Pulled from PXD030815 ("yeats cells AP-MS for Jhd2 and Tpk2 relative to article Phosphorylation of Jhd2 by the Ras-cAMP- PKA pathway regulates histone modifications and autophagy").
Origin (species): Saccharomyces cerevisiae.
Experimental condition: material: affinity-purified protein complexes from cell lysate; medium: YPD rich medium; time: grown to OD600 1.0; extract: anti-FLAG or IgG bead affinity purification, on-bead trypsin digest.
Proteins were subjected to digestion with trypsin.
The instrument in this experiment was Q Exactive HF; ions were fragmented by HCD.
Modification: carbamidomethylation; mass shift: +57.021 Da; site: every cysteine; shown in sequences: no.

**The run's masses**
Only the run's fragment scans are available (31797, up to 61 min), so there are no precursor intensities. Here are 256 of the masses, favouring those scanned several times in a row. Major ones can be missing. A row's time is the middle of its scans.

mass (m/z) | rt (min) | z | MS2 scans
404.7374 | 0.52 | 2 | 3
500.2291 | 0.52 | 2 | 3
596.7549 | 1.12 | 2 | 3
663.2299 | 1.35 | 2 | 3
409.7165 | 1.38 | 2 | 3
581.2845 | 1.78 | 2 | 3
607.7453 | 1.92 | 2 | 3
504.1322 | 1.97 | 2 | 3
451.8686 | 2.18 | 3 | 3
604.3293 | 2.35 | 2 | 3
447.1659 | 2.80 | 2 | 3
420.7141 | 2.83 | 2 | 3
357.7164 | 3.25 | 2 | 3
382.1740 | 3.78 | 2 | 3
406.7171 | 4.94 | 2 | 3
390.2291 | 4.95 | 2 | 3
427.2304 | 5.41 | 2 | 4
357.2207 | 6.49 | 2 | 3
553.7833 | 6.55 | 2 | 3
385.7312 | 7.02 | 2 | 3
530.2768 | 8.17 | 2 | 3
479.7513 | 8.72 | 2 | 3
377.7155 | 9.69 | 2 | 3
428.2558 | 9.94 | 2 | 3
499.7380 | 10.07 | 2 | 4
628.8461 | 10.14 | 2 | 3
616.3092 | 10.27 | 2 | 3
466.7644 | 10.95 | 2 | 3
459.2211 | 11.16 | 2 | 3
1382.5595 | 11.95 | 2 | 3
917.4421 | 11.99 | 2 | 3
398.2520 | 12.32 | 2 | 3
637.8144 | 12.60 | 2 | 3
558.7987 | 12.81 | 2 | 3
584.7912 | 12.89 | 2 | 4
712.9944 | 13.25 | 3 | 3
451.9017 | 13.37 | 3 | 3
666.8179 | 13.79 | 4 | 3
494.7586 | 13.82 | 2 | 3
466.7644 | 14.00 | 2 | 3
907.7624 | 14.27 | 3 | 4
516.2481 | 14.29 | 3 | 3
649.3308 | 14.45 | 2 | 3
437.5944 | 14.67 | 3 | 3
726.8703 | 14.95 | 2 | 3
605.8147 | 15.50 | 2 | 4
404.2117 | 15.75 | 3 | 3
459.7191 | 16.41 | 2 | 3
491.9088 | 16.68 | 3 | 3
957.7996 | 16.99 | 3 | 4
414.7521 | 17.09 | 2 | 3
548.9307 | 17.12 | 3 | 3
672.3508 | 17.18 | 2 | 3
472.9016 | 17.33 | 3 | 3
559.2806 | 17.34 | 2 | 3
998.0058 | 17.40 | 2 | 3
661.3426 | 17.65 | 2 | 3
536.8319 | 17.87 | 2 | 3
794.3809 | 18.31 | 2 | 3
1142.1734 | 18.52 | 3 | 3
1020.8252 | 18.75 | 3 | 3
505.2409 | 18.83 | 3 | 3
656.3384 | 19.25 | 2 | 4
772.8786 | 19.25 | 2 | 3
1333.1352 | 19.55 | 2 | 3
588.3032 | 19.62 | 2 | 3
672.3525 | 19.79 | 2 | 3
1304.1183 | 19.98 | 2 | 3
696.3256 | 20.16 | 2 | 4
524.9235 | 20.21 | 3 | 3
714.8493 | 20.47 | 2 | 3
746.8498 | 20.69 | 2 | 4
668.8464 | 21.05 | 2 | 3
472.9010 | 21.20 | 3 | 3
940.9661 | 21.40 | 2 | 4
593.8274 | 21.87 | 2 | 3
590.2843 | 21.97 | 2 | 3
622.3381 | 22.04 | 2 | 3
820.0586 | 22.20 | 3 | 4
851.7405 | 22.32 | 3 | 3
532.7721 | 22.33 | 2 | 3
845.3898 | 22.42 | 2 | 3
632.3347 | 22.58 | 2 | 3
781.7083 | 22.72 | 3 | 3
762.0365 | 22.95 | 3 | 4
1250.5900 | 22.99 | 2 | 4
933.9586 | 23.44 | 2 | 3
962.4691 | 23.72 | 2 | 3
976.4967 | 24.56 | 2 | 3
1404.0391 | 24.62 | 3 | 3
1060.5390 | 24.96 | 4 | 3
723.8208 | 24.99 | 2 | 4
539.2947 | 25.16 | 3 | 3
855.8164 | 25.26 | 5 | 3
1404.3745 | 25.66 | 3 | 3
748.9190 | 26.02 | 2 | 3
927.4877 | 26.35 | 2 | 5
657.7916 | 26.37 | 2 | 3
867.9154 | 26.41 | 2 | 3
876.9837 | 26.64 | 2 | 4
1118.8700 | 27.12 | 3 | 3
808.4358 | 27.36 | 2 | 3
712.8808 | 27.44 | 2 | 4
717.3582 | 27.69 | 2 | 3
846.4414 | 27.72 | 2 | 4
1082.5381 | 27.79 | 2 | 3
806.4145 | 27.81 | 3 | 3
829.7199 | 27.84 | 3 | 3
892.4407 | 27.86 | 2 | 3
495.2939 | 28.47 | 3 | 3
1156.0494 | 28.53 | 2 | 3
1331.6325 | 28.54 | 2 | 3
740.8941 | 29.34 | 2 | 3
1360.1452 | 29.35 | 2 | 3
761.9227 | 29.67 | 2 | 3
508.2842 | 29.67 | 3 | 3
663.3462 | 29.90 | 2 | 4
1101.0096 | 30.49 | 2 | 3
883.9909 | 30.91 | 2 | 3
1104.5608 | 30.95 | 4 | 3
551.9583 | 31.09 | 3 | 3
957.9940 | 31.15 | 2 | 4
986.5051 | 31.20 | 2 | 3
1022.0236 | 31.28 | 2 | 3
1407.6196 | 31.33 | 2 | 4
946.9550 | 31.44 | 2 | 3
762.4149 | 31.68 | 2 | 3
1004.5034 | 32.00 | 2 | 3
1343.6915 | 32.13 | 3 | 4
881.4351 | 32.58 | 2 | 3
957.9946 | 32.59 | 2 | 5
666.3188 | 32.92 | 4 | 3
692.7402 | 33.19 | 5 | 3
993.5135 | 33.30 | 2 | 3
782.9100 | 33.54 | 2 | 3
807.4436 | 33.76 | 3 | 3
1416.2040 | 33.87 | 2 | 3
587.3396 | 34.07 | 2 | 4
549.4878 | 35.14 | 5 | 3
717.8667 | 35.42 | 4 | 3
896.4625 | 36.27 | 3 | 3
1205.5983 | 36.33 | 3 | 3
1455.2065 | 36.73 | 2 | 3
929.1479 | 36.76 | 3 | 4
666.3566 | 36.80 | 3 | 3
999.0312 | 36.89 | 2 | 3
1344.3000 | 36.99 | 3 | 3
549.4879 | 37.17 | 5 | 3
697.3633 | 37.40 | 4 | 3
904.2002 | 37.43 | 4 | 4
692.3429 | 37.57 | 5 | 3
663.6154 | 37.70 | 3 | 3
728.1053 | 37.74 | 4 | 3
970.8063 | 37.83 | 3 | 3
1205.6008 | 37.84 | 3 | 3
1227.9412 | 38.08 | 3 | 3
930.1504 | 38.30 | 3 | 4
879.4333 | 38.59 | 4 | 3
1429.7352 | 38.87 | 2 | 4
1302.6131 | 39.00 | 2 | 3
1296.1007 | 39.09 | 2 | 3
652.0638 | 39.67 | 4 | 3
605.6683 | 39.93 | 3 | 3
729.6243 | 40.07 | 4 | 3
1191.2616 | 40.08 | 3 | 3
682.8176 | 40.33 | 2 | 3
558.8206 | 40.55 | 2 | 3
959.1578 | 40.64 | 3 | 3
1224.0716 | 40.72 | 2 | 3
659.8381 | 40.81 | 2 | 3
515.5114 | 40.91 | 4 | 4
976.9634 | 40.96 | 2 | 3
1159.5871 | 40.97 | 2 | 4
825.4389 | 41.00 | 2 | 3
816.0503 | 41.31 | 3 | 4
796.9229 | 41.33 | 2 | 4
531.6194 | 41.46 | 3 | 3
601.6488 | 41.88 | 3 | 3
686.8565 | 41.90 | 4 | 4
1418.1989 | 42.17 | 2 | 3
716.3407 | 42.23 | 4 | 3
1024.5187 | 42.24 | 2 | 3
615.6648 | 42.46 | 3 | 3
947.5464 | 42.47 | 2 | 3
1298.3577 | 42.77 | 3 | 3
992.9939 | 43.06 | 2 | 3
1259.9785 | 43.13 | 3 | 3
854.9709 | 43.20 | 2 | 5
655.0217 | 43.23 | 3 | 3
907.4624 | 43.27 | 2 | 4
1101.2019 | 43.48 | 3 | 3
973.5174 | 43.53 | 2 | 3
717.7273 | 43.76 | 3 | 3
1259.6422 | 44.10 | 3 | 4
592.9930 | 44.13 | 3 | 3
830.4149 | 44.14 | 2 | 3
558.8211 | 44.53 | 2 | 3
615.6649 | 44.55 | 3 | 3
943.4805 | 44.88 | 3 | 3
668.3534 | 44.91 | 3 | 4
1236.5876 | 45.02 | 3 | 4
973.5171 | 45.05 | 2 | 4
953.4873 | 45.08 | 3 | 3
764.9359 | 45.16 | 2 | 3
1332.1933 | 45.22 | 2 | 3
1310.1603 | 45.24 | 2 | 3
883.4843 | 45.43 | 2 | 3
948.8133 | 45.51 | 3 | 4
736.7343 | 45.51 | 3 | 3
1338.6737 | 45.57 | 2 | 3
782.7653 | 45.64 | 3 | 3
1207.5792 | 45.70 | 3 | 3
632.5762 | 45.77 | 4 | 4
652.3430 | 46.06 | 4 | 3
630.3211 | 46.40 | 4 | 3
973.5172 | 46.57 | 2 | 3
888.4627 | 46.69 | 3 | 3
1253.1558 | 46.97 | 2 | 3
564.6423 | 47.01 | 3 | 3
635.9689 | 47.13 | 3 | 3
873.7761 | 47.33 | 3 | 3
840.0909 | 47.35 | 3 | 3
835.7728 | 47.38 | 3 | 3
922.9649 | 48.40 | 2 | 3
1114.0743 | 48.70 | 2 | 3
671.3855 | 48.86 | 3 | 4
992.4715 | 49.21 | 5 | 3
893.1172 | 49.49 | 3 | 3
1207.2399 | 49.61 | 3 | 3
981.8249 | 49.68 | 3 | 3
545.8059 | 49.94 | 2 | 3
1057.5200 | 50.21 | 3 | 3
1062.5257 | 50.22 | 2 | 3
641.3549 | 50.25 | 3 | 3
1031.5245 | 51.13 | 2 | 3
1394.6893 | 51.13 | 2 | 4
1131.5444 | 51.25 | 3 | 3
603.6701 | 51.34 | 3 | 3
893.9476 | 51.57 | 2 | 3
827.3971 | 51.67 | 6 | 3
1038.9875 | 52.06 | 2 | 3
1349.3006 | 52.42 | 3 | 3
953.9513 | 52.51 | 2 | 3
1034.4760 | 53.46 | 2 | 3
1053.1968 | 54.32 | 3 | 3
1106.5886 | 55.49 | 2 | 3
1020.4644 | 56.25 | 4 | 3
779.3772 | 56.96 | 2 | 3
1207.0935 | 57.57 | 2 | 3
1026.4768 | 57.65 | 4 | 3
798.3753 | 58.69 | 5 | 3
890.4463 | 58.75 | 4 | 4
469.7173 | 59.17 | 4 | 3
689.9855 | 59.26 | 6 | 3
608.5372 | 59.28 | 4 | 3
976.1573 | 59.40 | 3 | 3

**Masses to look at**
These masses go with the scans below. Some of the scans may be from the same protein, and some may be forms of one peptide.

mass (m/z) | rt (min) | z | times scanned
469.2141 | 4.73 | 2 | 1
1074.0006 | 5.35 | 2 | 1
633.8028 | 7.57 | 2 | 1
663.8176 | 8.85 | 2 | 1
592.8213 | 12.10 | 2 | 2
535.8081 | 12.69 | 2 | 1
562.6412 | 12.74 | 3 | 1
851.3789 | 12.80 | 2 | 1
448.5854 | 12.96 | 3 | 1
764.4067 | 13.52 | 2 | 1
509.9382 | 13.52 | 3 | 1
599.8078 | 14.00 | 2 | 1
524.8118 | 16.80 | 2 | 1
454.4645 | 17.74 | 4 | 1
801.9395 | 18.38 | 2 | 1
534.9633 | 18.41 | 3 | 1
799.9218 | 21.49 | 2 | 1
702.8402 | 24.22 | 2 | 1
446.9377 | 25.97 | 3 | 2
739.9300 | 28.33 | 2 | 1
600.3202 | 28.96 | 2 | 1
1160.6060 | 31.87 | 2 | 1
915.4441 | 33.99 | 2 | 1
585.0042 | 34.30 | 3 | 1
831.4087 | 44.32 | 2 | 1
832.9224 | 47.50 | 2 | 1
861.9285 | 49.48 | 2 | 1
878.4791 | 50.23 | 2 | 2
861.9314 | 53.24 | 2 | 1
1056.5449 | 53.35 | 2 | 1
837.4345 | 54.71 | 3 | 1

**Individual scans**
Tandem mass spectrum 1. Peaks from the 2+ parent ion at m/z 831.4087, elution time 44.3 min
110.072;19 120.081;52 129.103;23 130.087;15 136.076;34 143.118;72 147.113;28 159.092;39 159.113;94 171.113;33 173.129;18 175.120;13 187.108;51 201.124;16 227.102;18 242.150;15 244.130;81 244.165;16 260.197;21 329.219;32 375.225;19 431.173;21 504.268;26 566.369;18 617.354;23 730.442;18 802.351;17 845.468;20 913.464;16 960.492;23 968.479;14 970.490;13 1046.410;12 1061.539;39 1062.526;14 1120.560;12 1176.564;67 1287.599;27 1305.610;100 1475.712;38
Top candidate: SVGIEDTDDLLEDIK
Confidence: 99%
Competing matches: none
Source protein: Cystathionine gamma-lyase (CYS3, P31373)
Fragment annotation: 129.103 -> y1-H2O | 130.087 -> y1-NH3 | 143.118 -> internal-GI-CO | 147.113 -> y1 | 159.113 -> a2 | 171.113 -> internal-GI | 187.108 -> b2 | 244.130 -> b3 | 260.197 -> y2 | 375.225 -> y3 | 504.268 -> y4 | 617.354 -> y5 | 730.442 -> y6 | 845.468 -> y7 | 960.492 -> y8 | 1061.539 -> y9 | 1176.564 -> y10 | 1287.599 -> b12 | 1305.610 -> y11 | 1475.712 -> y13

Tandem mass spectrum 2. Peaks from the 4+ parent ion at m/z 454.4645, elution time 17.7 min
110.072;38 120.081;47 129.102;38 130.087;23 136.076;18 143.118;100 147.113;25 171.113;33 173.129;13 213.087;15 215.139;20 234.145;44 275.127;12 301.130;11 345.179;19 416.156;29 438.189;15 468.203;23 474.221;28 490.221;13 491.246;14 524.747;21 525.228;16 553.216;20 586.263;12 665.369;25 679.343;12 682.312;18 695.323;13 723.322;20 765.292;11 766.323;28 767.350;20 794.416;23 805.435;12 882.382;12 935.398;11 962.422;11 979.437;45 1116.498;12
Top candidate: IGLDYHHPDFEQESK
Confidence: 99%
Competing matches: none
Source protein: Heat shock protein homolog SSE1 (SSE1, P32589)
Fragment annotation: 110.072 -> imm(H) | 120.081 -> imm(F) | 129.102 -> y1-H2O | 130.087 -> y1-NH3 | 136.076 -> imm(Y) | 143.118 -> a2 | 147.113 -> y1 | 171.113 -> b2 | 213.087 -> internal-PD | 234.145 -> y2 | 275.127 -> internal-HH | 301.130 -> internal-YH | 345.179 -> y3-H2O | 416.156 -> internal-DYH | 438.189 -> internal-YHH | 474.221 -> y4-NH3 | 490.221 -> y8++ | 491.246 -> y4 | 524.747 -> b9++ | 553.216 -> internal-DYHH | 766.323 -> y12++ | 767.350 -> y6 | 882.382 -> y7 | 979.437 -> y8 | 1116.498 -> y9

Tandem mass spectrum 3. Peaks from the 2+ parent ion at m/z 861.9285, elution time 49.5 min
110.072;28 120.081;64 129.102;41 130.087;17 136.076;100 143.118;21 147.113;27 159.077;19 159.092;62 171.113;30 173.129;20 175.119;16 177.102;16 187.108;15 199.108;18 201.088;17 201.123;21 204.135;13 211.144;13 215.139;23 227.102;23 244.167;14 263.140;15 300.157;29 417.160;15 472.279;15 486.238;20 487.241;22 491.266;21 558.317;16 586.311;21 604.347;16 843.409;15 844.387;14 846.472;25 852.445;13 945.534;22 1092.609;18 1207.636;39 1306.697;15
Top candidate: SAEEVDFVEIIGGTTR
Confidence: 99%
Competing matches: none
Source protein: Heat shock protein homolog SSE1 (SSE1, P32589)
Fragment annotation: 120.081 -> imm(F) | 159.077 -> b2 | 175.119 -> y1 | 417.160 -> b4 | 491.266 -> y5 | 604.347 -> y6 | 846.472 -> y8 | 945.534 -> y9 | 1092.609 -> y10 | 1207.636 -> y11 | 1306.697 -> y12

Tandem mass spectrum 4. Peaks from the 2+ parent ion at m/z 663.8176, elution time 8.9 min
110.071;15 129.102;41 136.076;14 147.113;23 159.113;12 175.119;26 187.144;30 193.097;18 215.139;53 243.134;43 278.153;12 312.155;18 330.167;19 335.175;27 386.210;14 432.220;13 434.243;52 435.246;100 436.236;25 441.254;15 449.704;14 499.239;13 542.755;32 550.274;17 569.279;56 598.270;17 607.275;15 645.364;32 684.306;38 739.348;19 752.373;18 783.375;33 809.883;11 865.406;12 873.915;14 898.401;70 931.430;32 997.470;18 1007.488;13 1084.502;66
Top candidate: LESVDVDHEAGR
Confidence: 99%
Competing matches: none
Source protein: Glycogen [starch] synthase isoform 2 (GSY2, P27472)
Fragment annotation: 110.071 -> imm(H) | 175.119 -> y1 | 215.139 -> a2 | 243.134 -> b2 | 312.155 -> b3-H2O | 330.167 -> b3 | 432.220 -> y4 | 449.704 -> y8++ | 499.239 -> y9++ | 542.755 -> y10++ | 569.279 -> y5 | 598.270 -> y11-H2O++ | 607.275 -> y11++ | 684.306 -> y6 | 783.375 -> y7 | 898.401 -> y8 | 997.470 -> y9 | 1084.502 -> y10

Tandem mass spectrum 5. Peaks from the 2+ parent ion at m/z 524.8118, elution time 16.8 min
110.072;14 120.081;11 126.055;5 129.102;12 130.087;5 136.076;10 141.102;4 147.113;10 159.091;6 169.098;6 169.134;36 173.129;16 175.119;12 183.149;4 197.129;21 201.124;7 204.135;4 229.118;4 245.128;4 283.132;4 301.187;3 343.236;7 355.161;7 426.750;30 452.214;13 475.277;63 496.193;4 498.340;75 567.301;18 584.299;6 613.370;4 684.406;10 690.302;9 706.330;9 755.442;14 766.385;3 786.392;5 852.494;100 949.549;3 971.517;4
Top candidate: VPPAADPLLR
Confidence: 99%
Competing matches: none
Source protein: Protein YSC84 (YSC84, P32793)
Fragment annotation: 141.102 -> internal-PA-CO | 169.098 -> internal-PA | 169.134 -> a2 | 175.119 -> y1 | 197.129 -> b2 | 355.161 -> internal-PAAD | 426.750 -> y8++ | 452.214 -> internal-PPAAD | 475.277 -> y9++ | 498.340 -> y4 | 613.370 -> y5 | 684.406 -> y6 | 755.442 -> y7 | 852.494 -> y8 | 949.549 -> y9

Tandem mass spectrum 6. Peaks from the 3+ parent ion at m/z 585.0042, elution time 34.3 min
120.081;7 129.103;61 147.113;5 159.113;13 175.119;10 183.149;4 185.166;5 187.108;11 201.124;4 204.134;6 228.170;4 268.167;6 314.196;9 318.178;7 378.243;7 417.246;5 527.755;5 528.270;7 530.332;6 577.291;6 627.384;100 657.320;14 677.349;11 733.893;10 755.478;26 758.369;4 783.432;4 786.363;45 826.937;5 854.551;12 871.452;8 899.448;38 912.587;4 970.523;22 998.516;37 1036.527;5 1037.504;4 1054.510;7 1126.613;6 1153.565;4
Top candidate: REELEELVKPLLER
Confidence: 90%
Competing matches: none
Source protein: Heat shock protein homolog SSE1 (SSE1, P32589)
Fragment annotation: 175.119 -> y1 | 228.170 -> internal-VK | 314.196 -> y5++ | 378.243 -> y6++ | 417.246 -> y3 | 530.332 -> y4 | 627.384 -> y5 | 657.320 -> b5 | 755.478 -> y6 | 758.369 -> a6 | 786.363 -> b6 | 854.551 -> y7 | 871.452 -> a7 | 899.448 -> b7 | 970.523 -> a8 | 998.516 -> b8 | 1126.613 -> b9

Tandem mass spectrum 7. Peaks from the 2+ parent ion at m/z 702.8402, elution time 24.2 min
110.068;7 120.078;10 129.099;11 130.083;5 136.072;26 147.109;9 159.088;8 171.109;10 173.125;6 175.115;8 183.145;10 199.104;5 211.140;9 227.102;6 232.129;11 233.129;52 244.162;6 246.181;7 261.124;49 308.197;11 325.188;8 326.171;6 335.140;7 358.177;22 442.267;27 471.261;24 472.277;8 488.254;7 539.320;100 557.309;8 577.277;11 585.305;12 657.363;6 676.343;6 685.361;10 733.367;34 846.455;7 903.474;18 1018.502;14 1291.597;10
Top candidate: IGSEDGLGVECLR
Confidence: 99%
Competing matches: none
Source protein: Acetyl-CoA carboxylase (ACC1, Q00955)
Fragment annotation: 577.277 -> y4 | 676.343 -> y5 | 733.367 -> y6 | 846.455 -> y7 | 903.474 -> y8 | 1018.502 -> y9 | 1291.597 -> y12

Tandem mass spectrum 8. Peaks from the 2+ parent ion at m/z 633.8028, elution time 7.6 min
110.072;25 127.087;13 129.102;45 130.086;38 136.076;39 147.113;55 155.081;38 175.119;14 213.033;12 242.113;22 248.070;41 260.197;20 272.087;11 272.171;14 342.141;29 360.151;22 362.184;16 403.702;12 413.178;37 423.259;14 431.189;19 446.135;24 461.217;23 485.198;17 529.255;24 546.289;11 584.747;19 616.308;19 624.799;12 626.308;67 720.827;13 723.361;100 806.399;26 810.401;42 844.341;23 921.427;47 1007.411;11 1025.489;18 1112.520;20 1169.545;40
Top candidate: PGSSQGSNEYLK
Confidence: 99%
Competing matches: none
Source protein: UBX domain-containing protein 1 (SHP1, P34223)
Fragment annotation: 127.087 -> a2 | 129.102 -> y1-H2O | 130.086 -> y1-NH3 | 136.076 -> imm(Y) | 147.113 -> y1 | 155.081 -> b2 | 242.113 -> b3 | 260.197 -> y2 | 360.151 -> internal-GSSQ | 423.259 -> y3 | 461.217 -> y8-NH3++ | 624.799 -> parent-H2O++ | 810.401 -> y7 | 844.341 -> b9 | 921.427 -> y8-NH3 | 1007.411 -> b10 | 1025.489 -> y9 | 1112.520 -> y10 | 1169.545 -> y11

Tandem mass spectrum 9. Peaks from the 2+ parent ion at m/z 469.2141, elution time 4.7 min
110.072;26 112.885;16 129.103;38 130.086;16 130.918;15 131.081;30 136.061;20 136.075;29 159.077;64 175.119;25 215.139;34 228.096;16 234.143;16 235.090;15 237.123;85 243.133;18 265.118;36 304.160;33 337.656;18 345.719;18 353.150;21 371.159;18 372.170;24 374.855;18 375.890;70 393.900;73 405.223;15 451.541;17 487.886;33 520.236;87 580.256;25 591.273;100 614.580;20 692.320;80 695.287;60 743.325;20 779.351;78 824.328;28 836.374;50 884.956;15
Top candidate: TGSTASEER
Confidence: 99%
Competing matches: none
Source protein: Maintenance of telomere capping protein 1 (MTC1, P47018)
Fragment annotation: 131.081 -> a2 | 159.077 -> b2 | 175.119 -> y1 | 228.096 -> b3-H2O | 304.160 -> y2 | 337.656 -> y6-H2O++ | 520.236 -> y4 | 591.273 -> y5 | 692.320 -> y6 | 779.351 -> y7 | 836.374 -> y8

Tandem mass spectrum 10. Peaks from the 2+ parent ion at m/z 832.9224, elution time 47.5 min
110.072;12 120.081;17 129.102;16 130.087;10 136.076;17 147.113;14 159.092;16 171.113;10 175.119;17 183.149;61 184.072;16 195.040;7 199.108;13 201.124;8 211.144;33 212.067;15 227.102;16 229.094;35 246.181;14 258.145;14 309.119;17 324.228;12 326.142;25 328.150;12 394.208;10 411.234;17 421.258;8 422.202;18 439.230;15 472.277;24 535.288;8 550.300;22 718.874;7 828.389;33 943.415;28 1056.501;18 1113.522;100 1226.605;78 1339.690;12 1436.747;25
Top candidate: NNPILGLDYDEFVR
Confidence: 90%
Competing matches: none
Source protein: Glycogen [starch] synthase isoform 2 (GSY2, P27472) (or a close relative)
Fragment annotation: 120.081 -> imm(F) | 136.076 -> imm(Y) | 171.113 -> internal-LG | 175.119 -> y1 | 183.149 -> internal-PI-CO | 211.144 -> internal-PI | 212.067 -> b2-NH3 | 229.094 -> b2 | 309.119 -> b3-NH3 | 324.228 -> internal-PIL | 326.142 -> b3 | 411.234 -> a4 | 421.258 -> y3 | 422.202 -> b4-NH3 | 439.230 -> b4 | 535.288 -> b5-NH3 | 550.300 -> y4 | 718.874 -> y12++ | 828.389 -> y6 | 943.415 -> y7 | 1056.501 -> y8 | 1113.522 -> y9 | 1226.605 -> y10 | 1339.690 -> y11 | 1436.747 -> y12

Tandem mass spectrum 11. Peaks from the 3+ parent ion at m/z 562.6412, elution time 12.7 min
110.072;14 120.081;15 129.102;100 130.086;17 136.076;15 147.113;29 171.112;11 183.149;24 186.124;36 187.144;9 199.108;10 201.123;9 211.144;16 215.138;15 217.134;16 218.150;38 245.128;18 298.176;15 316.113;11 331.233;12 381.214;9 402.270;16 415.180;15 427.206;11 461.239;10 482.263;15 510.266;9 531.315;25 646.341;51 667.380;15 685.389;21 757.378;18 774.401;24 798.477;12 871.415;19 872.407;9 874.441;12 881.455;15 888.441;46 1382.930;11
Top candidate: GKPLSTTLNQDEAIAK
Confidence: 99%
Competing matches: none
Source protein: Heat shock protein homolog SSE1 (SSE1, P32589)
Fragment annotation: 129.102 -> y1-H2O | 130.086 -> y1-NH3 | 147.113 -> y1 | 183.149 -> internal-PL-CO | 186.124 -> b2 | 187.144 -> internal-TL-CO | 201.123 -> y2-NH3 | 211.144 -> internal-PL | 215.138 -> internal-TL | 218.150 -> y2 | 298.176 -> internal-PLS | 316.113 -> internal-DEA | 331.233 -> y3 | 402.270 -> y4 | 531.315 -> y5 | 646.341 -> y6 | 667.380 -> b7-H2O | 685.389 -> b7 | 757.378 -> y7-NH3 | 774.401 -> y7 | 798.477 -> b8 | 871.415 -> y8-NH3 | 888.441 -> y8

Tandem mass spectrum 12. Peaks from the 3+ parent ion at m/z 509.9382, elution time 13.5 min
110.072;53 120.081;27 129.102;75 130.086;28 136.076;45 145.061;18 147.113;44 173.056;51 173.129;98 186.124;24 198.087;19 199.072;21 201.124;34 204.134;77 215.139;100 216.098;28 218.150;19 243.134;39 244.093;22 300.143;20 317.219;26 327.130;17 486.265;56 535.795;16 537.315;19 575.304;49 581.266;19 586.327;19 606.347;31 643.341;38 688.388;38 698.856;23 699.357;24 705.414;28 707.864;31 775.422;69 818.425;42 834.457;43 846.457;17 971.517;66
Top candidate: LENTVHEVTTSIGK
Confidence: 99%
Competing matches: none
Source protein: Glycogen [starch] synthase isoform 2 (GSY2, P27472)
Fragment annotation: 110.072 -> imm(H) | 129.102 -> y1-H2O | 130.086 -> y1-NH3 | 147.113 -> y1 | 173.129 -> internal-TV-CO | 186.124 -> y2-H2O | 198.087 -> internal-NT-H2O | 201.124 -> internal-TV | 204.134 -> y2 | 215.139 -> a2 | 216.098 -> internal-NT | 243.134 -> b2 | 244.093 -> internal-EN | 317.219 -> y3 | 486.265 -> y9++ | 535.795 -> y10++ | 606.347 -> y6 | 643.341 -> y12++ | 688.388 -> y7-NH3 | 698.856 -> y13-H2O++ | 699.357 -> y13-NH3++ | 705.414 -> y7 | 707.864 -> y13++ | 834.457 -> y8 | 971.517 -> y9

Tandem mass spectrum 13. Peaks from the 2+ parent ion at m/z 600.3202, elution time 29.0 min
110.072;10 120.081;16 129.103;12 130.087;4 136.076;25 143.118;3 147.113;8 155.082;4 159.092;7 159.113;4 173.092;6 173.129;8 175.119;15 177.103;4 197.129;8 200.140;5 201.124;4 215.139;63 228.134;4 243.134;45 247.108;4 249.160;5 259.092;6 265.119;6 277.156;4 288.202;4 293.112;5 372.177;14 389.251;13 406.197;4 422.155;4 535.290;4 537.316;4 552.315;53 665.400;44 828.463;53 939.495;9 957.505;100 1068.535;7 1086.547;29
Top candidate: LEEYIYTLR
Confidence: 99%
Competing matches: none
Source protein: Heat shock protein homolog SSE1 (SSE1, P32589) (or a close relative)
Fragment annotation: 136.076 -> imm(Y) | 175.119 -> y1 | 215.139 -> a2 | 243.134 -> b2 | 247.108 -> internal-YT-H2O | 249.160 -> internal-YI-CO | 259.092 -> internal-EE | 265.119 -> internal-YT | 277.156 -> internal-YI | 288.202 -> y2 | 293.112 -> internal-EY | 372.177 -> b3 | 389.251 -> y3 | 406.197 -> internal-EYI | 422.155 -> internal-EEY | 535.290 -> y4-NH3 | 552.315 -> y4 | 665.400 -> y5 | 828.463 -> y6 | 939.495 -> y7-H2O | 957.505 -> y7 | 1068.535 -> y8-H2O | 1086.547 -> y8

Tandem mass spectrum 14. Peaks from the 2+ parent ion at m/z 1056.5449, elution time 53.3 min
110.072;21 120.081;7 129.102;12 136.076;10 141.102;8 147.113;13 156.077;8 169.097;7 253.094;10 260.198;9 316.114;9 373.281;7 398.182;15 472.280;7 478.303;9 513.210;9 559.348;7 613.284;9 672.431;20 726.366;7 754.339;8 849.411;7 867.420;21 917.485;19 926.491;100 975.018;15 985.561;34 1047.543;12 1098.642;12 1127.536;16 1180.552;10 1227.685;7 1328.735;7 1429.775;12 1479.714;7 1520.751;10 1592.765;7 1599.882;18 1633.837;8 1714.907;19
Top candidate: YPHN(deam)GLTTELPTDLGELLK
Confidence: 99%
Competing matches: none
Source protein: Glycogen [starch] synthase isoform 2 (GSY2, P27472)
Fragment annotation: 110.072 -> imm(H) | 129.102 -> y1-H2O | 136.076 -> imm(Y) | 147.113 -> y1 | 253.094 -> internal-HN(deam) | 260.198 -> y2 | 373.281 -> y3 | 398.182 -> b3 | 513.210 -> b4 | 559.348 -> y5 | 613.284 -> internal-PTDLGE | 672.431 -> y6 | 917.485 -> y17-H2O++ | 926.491 -> y17++ | 975.018 -> y18++ | 985.561 -> y9 | 1047.543 -> parent-H2O++ | 1098.642 -> y10 | 1127.536 -> b10 | 1227.685 -> y11 | 1328.735 -> y12 | 1429.775 -> y13 | 1592.765 -> b15-H2O | 1599.882 -> y15 | 1714.907 -> y16

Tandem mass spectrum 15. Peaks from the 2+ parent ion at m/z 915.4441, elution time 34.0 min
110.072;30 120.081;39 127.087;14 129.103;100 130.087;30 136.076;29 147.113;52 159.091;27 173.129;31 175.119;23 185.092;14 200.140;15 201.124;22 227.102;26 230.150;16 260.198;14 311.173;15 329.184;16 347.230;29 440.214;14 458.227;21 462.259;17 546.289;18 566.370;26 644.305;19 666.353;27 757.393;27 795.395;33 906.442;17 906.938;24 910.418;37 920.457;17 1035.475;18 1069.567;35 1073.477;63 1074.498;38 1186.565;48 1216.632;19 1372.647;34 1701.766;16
Top candidate: KAEEWLYDEGFDSIK
Confidence: 90%
Competing matches: none
Source protein: Heat shock protein homolog SSE1 (SSE1, P32589)
Fragment annotation: 120.081 -> imm(F) | 129.103 -> y1-H2O | 130.087 -> y1-NH3 | 136.076 -> imm(Y) | 147.113 -> y1 | 159.091 -> imm(W) | 173.129 -> internal-SI-CO | 200.140 -> b2 | 201.124 -> internal-SI | 260.198 -> y2 | 311.173 -> b3-H2O | 329.184 -> b3 | 347.230 -> y3 | 440.214 -> b4-H2O | 458.227 -> b4 | 462.259 -> y4 | 644.305 -> b5 | 666.353 -> y6 | 757.393 -> b6 | 795.395 -> y7 | 906.442 -> parent-H2O++ | 906.938 -> parent-H2O++ iso1 | 910.418 -> y8 | 920.457 -> b7 | 1035.475 -> b8 | 1073.477 -> y9 | 1186.565 -> y10 | 1372.647 -> y11 | 1701.766 -> y14

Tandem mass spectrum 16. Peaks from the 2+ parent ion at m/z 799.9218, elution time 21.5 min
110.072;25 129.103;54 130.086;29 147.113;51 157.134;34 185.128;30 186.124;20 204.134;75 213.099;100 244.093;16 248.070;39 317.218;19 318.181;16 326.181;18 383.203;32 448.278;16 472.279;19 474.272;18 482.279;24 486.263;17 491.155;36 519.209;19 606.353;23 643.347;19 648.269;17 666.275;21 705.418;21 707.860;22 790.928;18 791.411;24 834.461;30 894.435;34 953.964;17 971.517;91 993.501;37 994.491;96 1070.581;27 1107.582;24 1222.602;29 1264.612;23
Against scan 12, this peptide measures about 71.04 Da heavier. The peaks in common include that scan's y3, y6, y7, y8, y9, y9++, y12++ and y13++.
Top candidate: ALENTVHEVTTSIGK
Confidence: 99%
Competing matches: none
Source protein: Glycogen [starch] synthase isoform 2 (GSY2, P27472)
Fragment annotation: 110.072 -> imm(H) | 129.103 -> y1-H2O | 130.086 -> y1-NH3 | 147.113 -> y1 | 157.134 -> a2 | 185.128 -> b2 | 186.124 -> y2-H2O | 204.134 -> y2 | 244.093 -> internal-EN | 317.218 -> y3 | 383.203 -> b7++ | 486.263 -> y9++ | 606.353 -> y6 | 643.347 -> y12++ | 705.418 -> y7 | 707.860 -> y13++ | 790.928 -> parent-H2O++ | 791.411 -> parent-NH3++ | 834.461 -> y8 | 894.435 -> b8 | 971.517 -> y9 | 993.501 -> b9 | 1070.581 -> y10 | 1264.612 -> b12-H2O

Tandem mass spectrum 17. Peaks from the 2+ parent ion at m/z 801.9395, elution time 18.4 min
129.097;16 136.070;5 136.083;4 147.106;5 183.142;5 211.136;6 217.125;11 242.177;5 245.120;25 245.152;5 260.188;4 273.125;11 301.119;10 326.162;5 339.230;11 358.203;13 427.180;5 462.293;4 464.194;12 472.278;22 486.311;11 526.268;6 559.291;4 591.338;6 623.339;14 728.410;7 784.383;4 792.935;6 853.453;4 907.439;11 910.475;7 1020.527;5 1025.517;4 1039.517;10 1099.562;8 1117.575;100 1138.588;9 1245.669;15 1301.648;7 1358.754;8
Top candidate: FPIKPISNDETTLK
Confidence: 99%
Competing matches: none
Source protein: UBX domain-containing protein 1 (SHP1, P34223)
Fragment annotation: 462.293 -> y4 | 486.311 -> b4 | 559.291 -> y10++ | 591.338 -> y5 | 623.339 -> y11++ | 728.410 -> y13++ | 792.935 -> parent-H2O++ | 907.439 -> y8 | 1020.527 -> y9 | 1099.562 -> y10-H2O | 1117.575 -> y10 | 1245.669 -> y11 | 1358.754 -> y12

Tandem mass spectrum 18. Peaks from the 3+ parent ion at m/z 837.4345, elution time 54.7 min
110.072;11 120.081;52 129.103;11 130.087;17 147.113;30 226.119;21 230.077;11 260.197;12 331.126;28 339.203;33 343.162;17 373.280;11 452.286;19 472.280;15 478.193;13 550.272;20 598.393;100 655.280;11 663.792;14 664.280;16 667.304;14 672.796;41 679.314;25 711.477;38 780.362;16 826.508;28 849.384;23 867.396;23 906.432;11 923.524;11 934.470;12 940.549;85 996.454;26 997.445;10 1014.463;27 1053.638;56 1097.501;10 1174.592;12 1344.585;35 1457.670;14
Top candidate: ANAHGVETSFTNDLLNDLPQLIK
Confidence: 99%
Competing matches: none
Source protein: Cystathionine gamma-lyase (CYS3, P31373)
Fragment annotation: 110.072 -> imm(H) | 120.081 -> imm(F) | 129.103 -> y1-H2O | 130.087 -> y1-NH3 | 147.113 -> y1 | 226.119 -> internal-PQ | 230.077 -> internal-ND | 260.197 -> y2 | 331.126 -> internal-TND | 339.203 -> internal-LPQ | 343.162 -> internal-NDL | 373.280 -> y3 | 452.286 -> internal-LPQL | 478.193 -> internal-FTND | 550.272 -> b6 | 598.393 -> y5 | 663.792 -> b13-H2O++ | 664.280 -> b13-NH3++ | 672.796 -> b13++ | 679.314 -> b7 | 711.477 -> y6 | 780.362 -> b8 | 826.508 -> y7 | 849.384 -> b9-H2O | 867.396 -> b9 | 923.524 -> y8-NH3 | 940.549 -> y8 | 996.454 -> b10-H2O | 997.445 -> b10-NH3 | 1014.463 -> b10 | 1053.638 -> y9 | 1097.501 -> b11-H2O | 1344.585 -> b13 | 1457.670 -> b14

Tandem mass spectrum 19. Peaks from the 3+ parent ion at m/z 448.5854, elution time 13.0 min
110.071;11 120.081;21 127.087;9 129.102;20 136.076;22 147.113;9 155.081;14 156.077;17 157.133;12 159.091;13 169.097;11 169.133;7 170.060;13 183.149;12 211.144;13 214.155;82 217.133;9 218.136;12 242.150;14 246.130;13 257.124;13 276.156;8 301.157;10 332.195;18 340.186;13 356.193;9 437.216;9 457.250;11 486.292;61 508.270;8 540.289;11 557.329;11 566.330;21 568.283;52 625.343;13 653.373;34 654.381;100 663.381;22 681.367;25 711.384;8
Top candidate: RPEGQLPPIVTH
Confidence: 99%
Competing matches: none
Source protein: Glycogen [starch] synthase isoform 2 (GSY2, P27472)
Fragment annotation: 110.071 -> imm(H) | 156.077 -> y1 | 257.124 -> y2 | 332.195 -> y6++ | 356.193 -> y3 | 540.289 -> a5 | 566.330 -> y5 | 568.283 -> b5 | 653.373 -> a6 | 663.381 -> y6 | 681.367 -> b6

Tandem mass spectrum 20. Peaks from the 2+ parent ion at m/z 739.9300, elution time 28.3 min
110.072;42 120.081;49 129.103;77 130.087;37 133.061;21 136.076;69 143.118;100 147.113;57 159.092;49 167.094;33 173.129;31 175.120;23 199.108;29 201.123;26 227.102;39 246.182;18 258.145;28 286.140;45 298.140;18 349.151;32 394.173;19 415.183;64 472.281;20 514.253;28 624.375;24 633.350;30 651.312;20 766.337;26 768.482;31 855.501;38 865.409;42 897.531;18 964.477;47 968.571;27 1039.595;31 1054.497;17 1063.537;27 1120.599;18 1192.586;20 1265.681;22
Top candidate: KPDGILPN(deam)GLNVIK
Confidence: 60%
Competing matches: KPDGILPNGLN(deam)VIK, probability 10%; anything else, probability 30%
Source protein: Glycogen [starch] synthase isoform 2 (GSY2, P27472), if the peptide is right
Fragment annotation (top candidate): 129.103 -> y1-H2O | 130.087 -> y1-NH3 | 147.113 -> y1 | 624.375 -> b6 | 855.501 -> y8 | 968.571 -> y9 | 1120.599 -> b11

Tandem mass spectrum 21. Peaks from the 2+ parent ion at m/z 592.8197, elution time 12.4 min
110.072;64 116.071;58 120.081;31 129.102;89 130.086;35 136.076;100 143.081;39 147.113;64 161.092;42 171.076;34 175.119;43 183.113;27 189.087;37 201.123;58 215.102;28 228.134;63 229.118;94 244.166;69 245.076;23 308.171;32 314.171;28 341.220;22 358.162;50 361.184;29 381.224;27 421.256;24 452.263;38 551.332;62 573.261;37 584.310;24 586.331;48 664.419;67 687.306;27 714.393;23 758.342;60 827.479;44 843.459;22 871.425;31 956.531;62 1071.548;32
Top candidate: LDEYLVAHPK
Confidence: 99%
Competing matches: none
Source protein: Synaptobrevin homolog YKT6 (YKT6, P36015)
Fragment annotation: 110.072 -> imm(H) | 129.102 -> y1-H2O | 130.086 -> y1-NH3 | 136.076 -> imm(Y) | 147.113 -> y1 | 201.123 -> a2 | 229.118 -> b2 | 244.166 -> y2 | 245.076 -> internal-DE | 308.171 -> internal-VAH | 358.162 -> b3 | 381.224 -> y3 | 421.256 -> internal-LVAH | 452.263 -> y4 | 551.332 -> y5 | 584.310 -> parent-NH3++ | 664.419 -> y6 | 827.479 -> y7 | 956.531 -> y8 | 1071.548 -> y9

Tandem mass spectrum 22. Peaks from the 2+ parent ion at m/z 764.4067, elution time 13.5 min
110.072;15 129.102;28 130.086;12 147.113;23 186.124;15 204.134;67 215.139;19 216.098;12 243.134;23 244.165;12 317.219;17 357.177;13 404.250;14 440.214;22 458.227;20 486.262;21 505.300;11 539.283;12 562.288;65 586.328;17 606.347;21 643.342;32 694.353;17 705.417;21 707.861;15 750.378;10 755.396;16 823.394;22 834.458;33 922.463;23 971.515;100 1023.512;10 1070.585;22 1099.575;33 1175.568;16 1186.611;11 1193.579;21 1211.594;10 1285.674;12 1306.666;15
Same neutral mass as scan 12, at another charge and at about the same time. Shared peaks include that scan's y3, y6, y7, y8, y9, y9++, y12++ and y13++.
Top candidate: LENTVHEVTTSIGK
Confidence: 99%
Competing matches: none
Source protein: Glycogen [starch] synthase isoform 2 (GSY2, P27472)
Fragment annotation: 110.072 -> imm(H) | 129.102 -> y1-H2O | 130.086 -> y1-NH3 | 147.113 -> y1 | 186.124 -> y2-H2O | 204.134 -> y2 | 215.139 -> a2 | 216.098 -> internal-NT | 243.134 -> b2 | 317.219 -> y3 | 357.177 -> b3 | 404.250 -> y4 | 440.214 -> b4-H2O | 458.227 -> b4 | 486.262 -> y9++ | 505.300 -> y5 | 539.283 -> b5-H2O | 606.347 -> y6 | 643.342 -> y12++ | 694.353 -> b6 | 705.417 -> y7 | 707.861 -> y13++ | 755.396 -> parent-H2O++ | 823.394 -> b7 | 834.458 -> y8 | 922.463 -> b8 | 971.515 -> y9 | 1023.512 -> b9 | 1070.585 -> y10 | 1193.579 -> b11-H2O | 1211.594 -> b11 | 1285.674 -> y12 | 1306.666 -> b12-H2O

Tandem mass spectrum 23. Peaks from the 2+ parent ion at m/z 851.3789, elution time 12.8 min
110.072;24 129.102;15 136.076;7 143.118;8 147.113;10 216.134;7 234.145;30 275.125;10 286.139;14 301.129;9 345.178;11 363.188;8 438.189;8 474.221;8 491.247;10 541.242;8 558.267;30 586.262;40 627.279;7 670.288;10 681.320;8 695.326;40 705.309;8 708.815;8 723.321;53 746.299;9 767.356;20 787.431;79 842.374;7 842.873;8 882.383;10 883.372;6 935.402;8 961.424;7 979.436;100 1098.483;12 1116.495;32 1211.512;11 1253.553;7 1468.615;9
Compared with scan 2, this peptide measures about 113.09 Da lighter. Shared peaks include that scan's y1, y2, y4, y6, y7, y8 and y9.
Top candidate: GLDYHHPDFEQESK
Confidence: 99%
Competing matches: none
Source protein: Heat shock protein homolog SSE1 (SSE1, P32589)
Fragment annotation: 110.072 -> imm(H) | 129.102 -> y1-H2O | 136.076 -> imm(Y) | 143.118 -> a2 | 147.113 -> y1 | 216.134 -> y2-H2O | 234.145 -> y2 | 275.125 -> internal-HH | 286.139 -> b3 | 301.129 -> internal-YH | 345.178 -> y3-H2O | 363.188 -> y3 | 438.189 -> internal-YHH | 474.221 -> y4-NH3 | 491.247 -> y4 | 558.267 -> a5 | 586.262 -> b5 | 627.279 -> y10++ | 670.288 -> b11++ | 695.326 -> a6 | 705.309 -> b6-H2O | 708.815 -> y11++ | 723.321 -> b6 | 746.299 -> internal-PDFEQE | 767.356 -> y6 | 842.374 -> parent-H2O++ | 842.873 -> parent-NH3++ | 882.383 -> y7 | 935.402 -> b8 | 961.424 -> y8-H2O | 979.436 -> y8 | 1098.483 -> y9-H2O | 1116.495 -> y9 | 1211.512 -> b10 | 1253.553 -> y10 | 1468.615 -> b12

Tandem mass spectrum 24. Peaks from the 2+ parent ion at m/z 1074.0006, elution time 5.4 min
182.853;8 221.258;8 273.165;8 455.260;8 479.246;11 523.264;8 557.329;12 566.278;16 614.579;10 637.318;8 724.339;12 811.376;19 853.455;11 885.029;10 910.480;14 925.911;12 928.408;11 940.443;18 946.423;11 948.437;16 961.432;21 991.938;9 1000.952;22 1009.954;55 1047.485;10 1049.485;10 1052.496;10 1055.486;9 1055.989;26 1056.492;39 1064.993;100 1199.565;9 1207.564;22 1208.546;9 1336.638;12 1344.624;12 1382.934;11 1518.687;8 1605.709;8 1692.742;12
Top candidate: KPASASSSSHGTTHSSASSTGSK
Confidence: 99%
Competing matches: none
Source protein: Serine/threonine-protein phosphatase 2A 56 kDa regulatory subunit delta isoform (RTS1, P38903)
Fragment annotation: 455.260 -> b5 | 479.246 -> y5 | 566.278 -> y6 | 637.318 -> y7 | 724.339 -> y8 | 811.376 -> y9 | 925.911 -> y20++ | 940.443 -> b10 | 948.437 -> y10 | 961.432 -> y21++ | 991.938 -> b22-H2O++ | 1000.952 -> b22++ | 1009.954 -> y22++ | 1049.485 -> y11 | 1064.993 -> parent-H2O++ | 1199.565 -> b13 | 1207.564 -> y13 | 1336.638 -> b14 | 1344.624 -> y14 | 1518.687 -> y16 | 1605.709 -> y17 | 1692.742 -> y18

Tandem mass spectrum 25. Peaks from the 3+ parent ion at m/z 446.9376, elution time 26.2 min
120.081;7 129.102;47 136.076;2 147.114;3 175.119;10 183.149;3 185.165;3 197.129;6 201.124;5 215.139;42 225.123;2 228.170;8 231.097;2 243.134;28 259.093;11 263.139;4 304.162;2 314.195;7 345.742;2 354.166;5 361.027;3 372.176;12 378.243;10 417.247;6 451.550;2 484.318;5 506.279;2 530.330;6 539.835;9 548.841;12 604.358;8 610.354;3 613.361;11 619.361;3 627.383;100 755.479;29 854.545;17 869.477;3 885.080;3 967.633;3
Compared with scan 6, this peptide measures about 414.20 Da lighter. The peaks in common include that scan's y1, y3, y4, y5, y5++, y6, y6++ and y7.
Top candidate: LEELVKPLLER
Confidence: 99%
Competing matches: none
Source protein: Heat shock protein homolog SSE1 (SSE1, P32589)
Fragment annotation: 175.119 -> y1 | 215.139 -> a2 | 225.123 -> b2-H2O | 228.170 -> internal-VK | 231.097 -> internal-EE-CO | 243.134 -> b2 | 259.093 -> internal-EE | 304.162 -> y2 | 314.195 -> y5++ | 354.166 -> b3-H2O | 372.176 -> b3 | 378.243 -> y6++ | 417.247 -> y3 | 484.318 -> y8++ | 530.330 -> y4 | 539.835 -> y9-H2O++ | 548.841 -> y9++ | 604.358 -> y10-H2O++ | 610.354 -> y5-NH3 | 613.361 -> y10++ | 627.383 -> y5 | 755.479 -> y6 | 854.545 -> y7 | 967.633 -> y8

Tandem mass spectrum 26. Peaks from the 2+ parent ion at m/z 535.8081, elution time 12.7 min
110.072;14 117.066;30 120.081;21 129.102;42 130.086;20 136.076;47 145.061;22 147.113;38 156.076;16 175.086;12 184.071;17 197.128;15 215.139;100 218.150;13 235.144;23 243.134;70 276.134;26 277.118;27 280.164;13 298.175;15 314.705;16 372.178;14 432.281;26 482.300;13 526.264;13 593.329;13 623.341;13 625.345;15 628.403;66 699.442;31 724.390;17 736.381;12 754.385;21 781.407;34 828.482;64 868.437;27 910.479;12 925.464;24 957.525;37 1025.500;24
Top candidate: IEEAPVTIAK
Confidence: 99%
Competing matches: none
Source protein: Acetyl-CoA carboxylase (ACC1, Q00955)
Fragment annotation: 129.102 -> y1-H2O | 130.086 -> y1-NH3 | 147.113 -> y1 | 197.128 -> internal-PV | 215.139 -> a2 | 218.150 -> y2 | 243.134 -> b2 | 280.164 -> internal-PVT-H2O | 298.175 -> internal-PVT | 314.705 -> y6++ | 372.178 -> b3 | 432.281 -> y4 | 482.300 -> internal-PVTIA | 628.403 -> y6 | 699.442 -> y7 | 828.482 -> y8 | 957.525 -> y9

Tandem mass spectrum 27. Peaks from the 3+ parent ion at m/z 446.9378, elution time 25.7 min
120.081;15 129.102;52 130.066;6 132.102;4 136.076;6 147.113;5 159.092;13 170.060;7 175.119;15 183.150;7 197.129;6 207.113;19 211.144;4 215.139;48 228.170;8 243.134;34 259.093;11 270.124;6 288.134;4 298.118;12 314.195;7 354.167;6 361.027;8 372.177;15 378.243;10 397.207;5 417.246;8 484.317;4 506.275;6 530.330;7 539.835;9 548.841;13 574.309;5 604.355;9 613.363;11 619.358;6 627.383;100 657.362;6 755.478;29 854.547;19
Same precursor as scan 25. Recurring here: that scan's y5, y5++, y6, y6++, y7, y8++, y9++ and y10++.
Top candidate: LEELVKPLLER
Confidence: 99%
Competing matches: none
Source protein: Heat shock protein homolog SSE1 (SSE1, P32589)
Fragment annotation: 175.119 -> y1 | 183.150 -> internal-PL-CO | 211.144 -> internal-PL | 215.139 -> a2 | 228.170 -> internal-VK | 243.134 -> b2 | 259.093 -> internal-EE | 314.195 -> y5++ | 354.167 -> b3-H2O | 372.177 -> b3 | 378.243 -> y6++ | 417.246 -> y3 | 484.317 -> y8++ | 530.330 -> y4 | 539.835 -> y9-H2O++ | 548.841 -> y9++ | 604.355 -> y10-H2O++ | 613.363 -> y10++ | 627.383 -> y5 | 755.478 -> y6 | 854.547 -> y7

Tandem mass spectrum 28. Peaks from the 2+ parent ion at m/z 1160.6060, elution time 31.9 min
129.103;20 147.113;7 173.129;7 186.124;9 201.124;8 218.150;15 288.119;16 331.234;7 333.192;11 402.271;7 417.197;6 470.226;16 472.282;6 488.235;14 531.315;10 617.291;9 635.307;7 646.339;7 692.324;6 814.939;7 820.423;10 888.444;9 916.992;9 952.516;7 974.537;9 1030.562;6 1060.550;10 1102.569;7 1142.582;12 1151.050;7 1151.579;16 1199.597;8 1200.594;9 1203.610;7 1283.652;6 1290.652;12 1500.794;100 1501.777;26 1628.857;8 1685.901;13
Compared with scan 11, this peptide measures about 634.30 Da heavier. The peaks in common include that scan's y1, y2, y3, y4, y5, y6 and y8. Shifted by that mass: scan 11's b2 to 820.423 (b8 here).
Top candidate: SISEAFGKPLSTTLNQDEAIAK
Confidence: 99%
Competing matches: none
Source protein: Heat shock protein homolog SSE1 (SSE1, P32589)
Fragment annotation: 129.103 -> y1-H2O | 147.113 -> y1 | 173.129 -> a2 | 186.124 -> internal-GK | 201.124 -> b2 | 218.150 -> y2 | 288.119 -> internal-SEA | 331.234 -> y3 | 333.192 -> internal-FGK | 402.271 -> y4 | 417.197 -> b4 | 470.226 -> b5-H2O | 488.235 -> b5 | 531.315 -> y5 | 617.291 -> b6-H2O | 635.307 -> b6 | 646.339 -> y6 | 692.324 -> b7 | 814.939 -> y15++ | 820.423 -> b8 | 888.444 -> y8 | 916.992 -> y17++ | 952.516 -> y18++ | 1030.562 -> b10 | 1060.550 -> y20++ | 1102.569 -> y10 | 1203.610 -> y11 | 1290.652 -> y12 | 1500.794 -> y14 | 1685.901 -> y16

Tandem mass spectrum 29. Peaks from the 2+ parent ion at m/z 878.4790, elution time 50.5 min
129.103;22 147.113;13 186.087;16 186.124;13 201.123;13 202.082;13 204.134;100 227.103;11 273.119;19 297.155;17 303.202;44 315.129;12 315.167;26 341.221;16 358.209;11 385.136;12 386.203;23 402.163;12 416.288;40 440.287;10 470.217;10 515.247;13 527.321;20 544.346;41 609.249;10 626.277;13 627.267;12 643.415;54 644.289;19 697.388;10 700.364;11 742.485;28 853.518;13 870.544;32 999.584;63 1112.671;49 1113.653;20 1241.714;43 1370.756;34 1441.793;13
Top candidate: ISNAHGRLARELGFSK
Confidence: 90%
Competing matches: none
Source protein: Zinc-dependent endopolyphosphatase (PPN2, P40152)
Fragment annotation: 129.103 -> y1-H2O | 147.113 -> y1 | 201.123 -> b2 | 297.155 -> b3-H2O | 315.167 -> b3 | 358.209 -> a4 | 386.203 -> b4 | 1370.756 -> y12 | 1441.793 -> y13

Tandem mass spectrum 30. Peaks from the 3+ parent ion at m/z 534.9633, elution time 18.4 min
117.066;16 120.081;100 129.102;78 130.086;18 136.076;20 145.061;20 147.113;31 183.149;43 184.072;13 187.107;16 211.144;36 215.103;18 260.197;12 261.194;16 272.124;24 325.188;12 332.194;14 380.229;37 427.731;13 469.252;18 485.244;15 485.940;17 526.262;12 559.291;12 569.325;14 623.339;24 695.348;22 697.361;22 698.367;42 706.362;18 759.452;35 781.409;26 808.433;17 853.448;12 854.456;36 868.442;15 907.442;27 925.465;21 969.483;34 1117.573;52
The same neutral mass as scan 17, in a different charge state and at about the same time. The peaks in common include that scan's y8, y10, y10++ and y11++.
Top candidate: FPIKPISNDETTLK
Confidence: 90%
Competing matches: none
Source protein: UBX domain-containing protein 1 (SHP1, P34223)
Fragment annotation: 120.081 -> imm(F) | 129.102 -> y1-H2O | 130.086 -> y1-NH3 | 147.113 -> y1 | 260.197 -> y2 | 485.940 -> y13+++ | 559.291 -> y10++ | 623.339 -> y11++ | 706.362 -> y6 | 907.442 -> y8 | 1117.573 -> y10

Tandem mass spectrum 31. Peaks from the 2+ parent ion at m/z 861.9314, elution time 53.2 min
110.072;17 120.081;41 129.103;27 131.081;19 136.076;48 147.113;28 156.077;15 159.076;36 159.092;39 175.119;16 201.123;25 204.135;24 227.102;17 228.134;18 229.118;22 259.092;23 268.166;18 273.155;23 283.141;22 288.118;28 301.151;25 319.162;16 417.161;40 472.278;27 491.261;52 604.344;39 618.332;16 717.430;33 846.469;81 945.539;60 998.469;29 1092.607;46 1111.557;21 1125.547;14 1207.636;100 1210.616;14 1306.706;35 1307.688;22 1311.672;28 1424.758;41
The same precursor as scan 3, but 4 min later. Recurring here: that scan's y1, y5, y6, y8, y9, y10, y11 and y12.
Top candidate: SAEEVDFVEIIGGTTR
Confidence: 99%
Competing matches: none
Source protein: Heat shock protein homolog SSE1 (SSE1, P32589)
Fragment annotation: 120.081 -> imm(F) | 131.081 -> a2 | 159.076 -> b2 | 175.119 -> y1 | 201.123 -> internal-EV-CO | 228.134 -> internal-IGG | 229.118 -> internal-EV | 259.092 -> internal-EE | 288.118 -> b3 | 417.161 -> b4 | 491.261 -> y5 | 604.344 -> y6 | 717.430 -> y7 | 846.469 -> y8 | 945.539 -> y9 | 1092.607 -> y10 | 1207.636 -> y11 | 1306.706 -> y12

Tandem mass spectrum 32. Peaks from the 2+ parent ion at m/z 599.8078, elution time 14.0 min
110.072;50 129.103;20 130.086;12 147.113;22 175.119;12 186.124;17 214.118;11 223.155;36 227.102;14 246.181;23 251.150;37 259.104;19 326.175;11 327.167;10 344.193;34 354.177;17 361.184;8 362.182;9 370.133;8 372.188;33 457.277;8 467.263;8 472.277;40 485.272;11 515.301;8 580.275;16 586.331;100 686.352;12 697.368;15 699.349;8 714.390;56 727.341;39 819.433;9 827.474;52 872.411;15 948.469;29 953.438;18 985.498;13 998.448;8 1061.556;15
Top candidate: HLEEAFPEVK
Confidence: 99%
Competing matches: none
Source protein: Adenine phosphoribosyltransferase 1 (APT1, P49435)
Fragment annotation: 110.072 -> imm(H) | 129.103 -> y1-H2O | 130.086 -> y1-NH3 | 147.113 -> y1 | 223.155 -> a2 | 227.102 -> internal-PE | 246.181 -> y2 | 251.150 -> b2 | 362.182 -> b3-H2O | 472.277 -> y4 | 580.275 -> b5 | 699.349 -> a6 | 727.341 -> b6 | 819.433 -> y7 | 948.469 -> y8 | 953.438 -> b8 | 1061.556 -> y9

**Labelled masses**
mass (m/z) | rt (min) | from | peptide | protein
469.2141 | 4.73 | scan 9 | TGSTASEER | MTC1
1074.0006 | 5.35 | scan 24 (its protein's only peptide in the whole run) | KPASASSSSHGTTHSSASSTGSK | RTS1 (rests on one peptide)
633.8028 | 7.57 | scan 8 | PGSSQGSNEYLK | SHP1
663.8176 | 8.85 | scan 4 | LESVDVDHEAGR | GSY2
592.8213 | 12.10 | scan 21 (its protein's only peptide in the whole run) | LDEYLVAHPK | YKT6 (rests on one peptide)
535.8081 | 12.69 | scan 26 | IEEAPVTIAK | ACC1
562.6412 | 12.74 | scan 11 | GKPLSTTLNQDEAIAK | SSE1
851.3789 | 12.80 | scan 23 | GLDYHHPDFEQESK | SSE1
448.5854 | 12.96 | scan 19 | RPEGQLPPIVTH | GSY2
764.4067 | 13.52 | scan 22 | LENTVHEVTTSIGK | GSY2
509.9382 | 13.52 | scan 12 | LENTVHEVTTSIGK | GSY2
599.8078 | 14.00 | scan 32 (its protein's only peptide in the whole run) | HLEEAFPEVK | APT1 (rests on one peptide)
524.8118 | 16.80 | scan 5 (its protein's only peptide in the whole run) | VPPAADPLLR | YSC84 (rests on one peptide)
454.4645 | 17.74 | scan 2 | IGLDYHHPDFEQESK | SSE1
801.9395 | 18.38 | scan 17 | FPIKPISNDETTLK | SHP1
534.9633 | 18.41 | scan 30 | FPIKPISNDETTLK | SHP1
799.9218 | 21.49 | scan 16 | ALENTVHEVTTSIGK | GSY2
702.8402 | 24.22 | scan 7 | IGSEDGLGVECLR | ACC1
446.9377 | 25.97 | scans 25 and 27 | LEELVKPLLER | SSE1
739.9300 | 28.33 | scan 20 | KPDGILPN(deam)GLNVIK (uncertain) | GSY2, if the peptide is right
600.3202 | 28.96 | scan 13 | LEEYIYTLR | SSE1 (or a close relative)
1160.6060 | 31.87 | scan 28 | SISEAFGKPLSTTLNQDEAIAK | SSE1
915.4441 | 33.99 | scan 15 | KAEEWLYDEGFDSIK | SSE1
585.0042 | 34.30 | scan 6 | REELEELVKPLLER | SSE1
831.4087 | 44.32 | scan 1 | SVGIEDTDDLLEDIK | CYS3
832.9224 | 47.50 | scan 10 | NNPILGLDYDEFVR | GSY2 (or a close relative)
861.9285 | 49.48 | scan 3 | SAEEVDFVEIIGGTTR | SSE1
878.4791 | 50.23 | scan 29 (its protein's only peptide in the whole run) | ISNAHGRLARELGFSK | PPN2 (rests on one peptide)
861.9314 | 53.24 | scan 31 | SAEEVDFVEIIGGTTR | SSE1
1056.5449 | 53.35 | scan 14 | YPHN(deam)GLTTELPTDLGELLK | GSY2
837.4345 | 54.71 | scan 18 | ANAHGVETSFTNDLLNDLPQLIK | CYS3

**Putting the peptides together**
- Scans 1 and 18: 2 peptides of Cystathionine gamma-lyase (CYS3, P31373). These scans cover residues 115-137 and 372-386 of its 394 residues.
- Scans 2, 3, 6, 11, 13, 15, 23, 25, 27, 28 and 31: 9 peptides of Heat shock protein homolog SSE1 (SSE1, P32589). These scans cover residues 72-86, 303-316, 331-346, 353-374, 574-582 and 607-621 of its 693 residues. 1 of the peptides could also come from a close relative.
- Scans 4, 10, 12, 14, 16, 19 and 22: 6 peptides of Glycogen [starch] synthase isoform 2 (GSY2, P27472). These scans cover residues 213-224, 377-391, 400-418, 434-445 and 484-497 of its 705 residues. 1 of the peptides could also come from a close relative. Scan 20 may belong here too.
- Scans 7 and 26: 2 peptides of Acetyl-CoA carboxylase (ACC1, Q00955). These scans cover residues 329-338 and 1694-1706 of its 2233 residues.
- Scans 8, 17 and 30: 2 peptides of UBX domain-containing protein 1 (SHP1, P34223). These scans cover residues 91-102 and 396-409 of its 423 residues.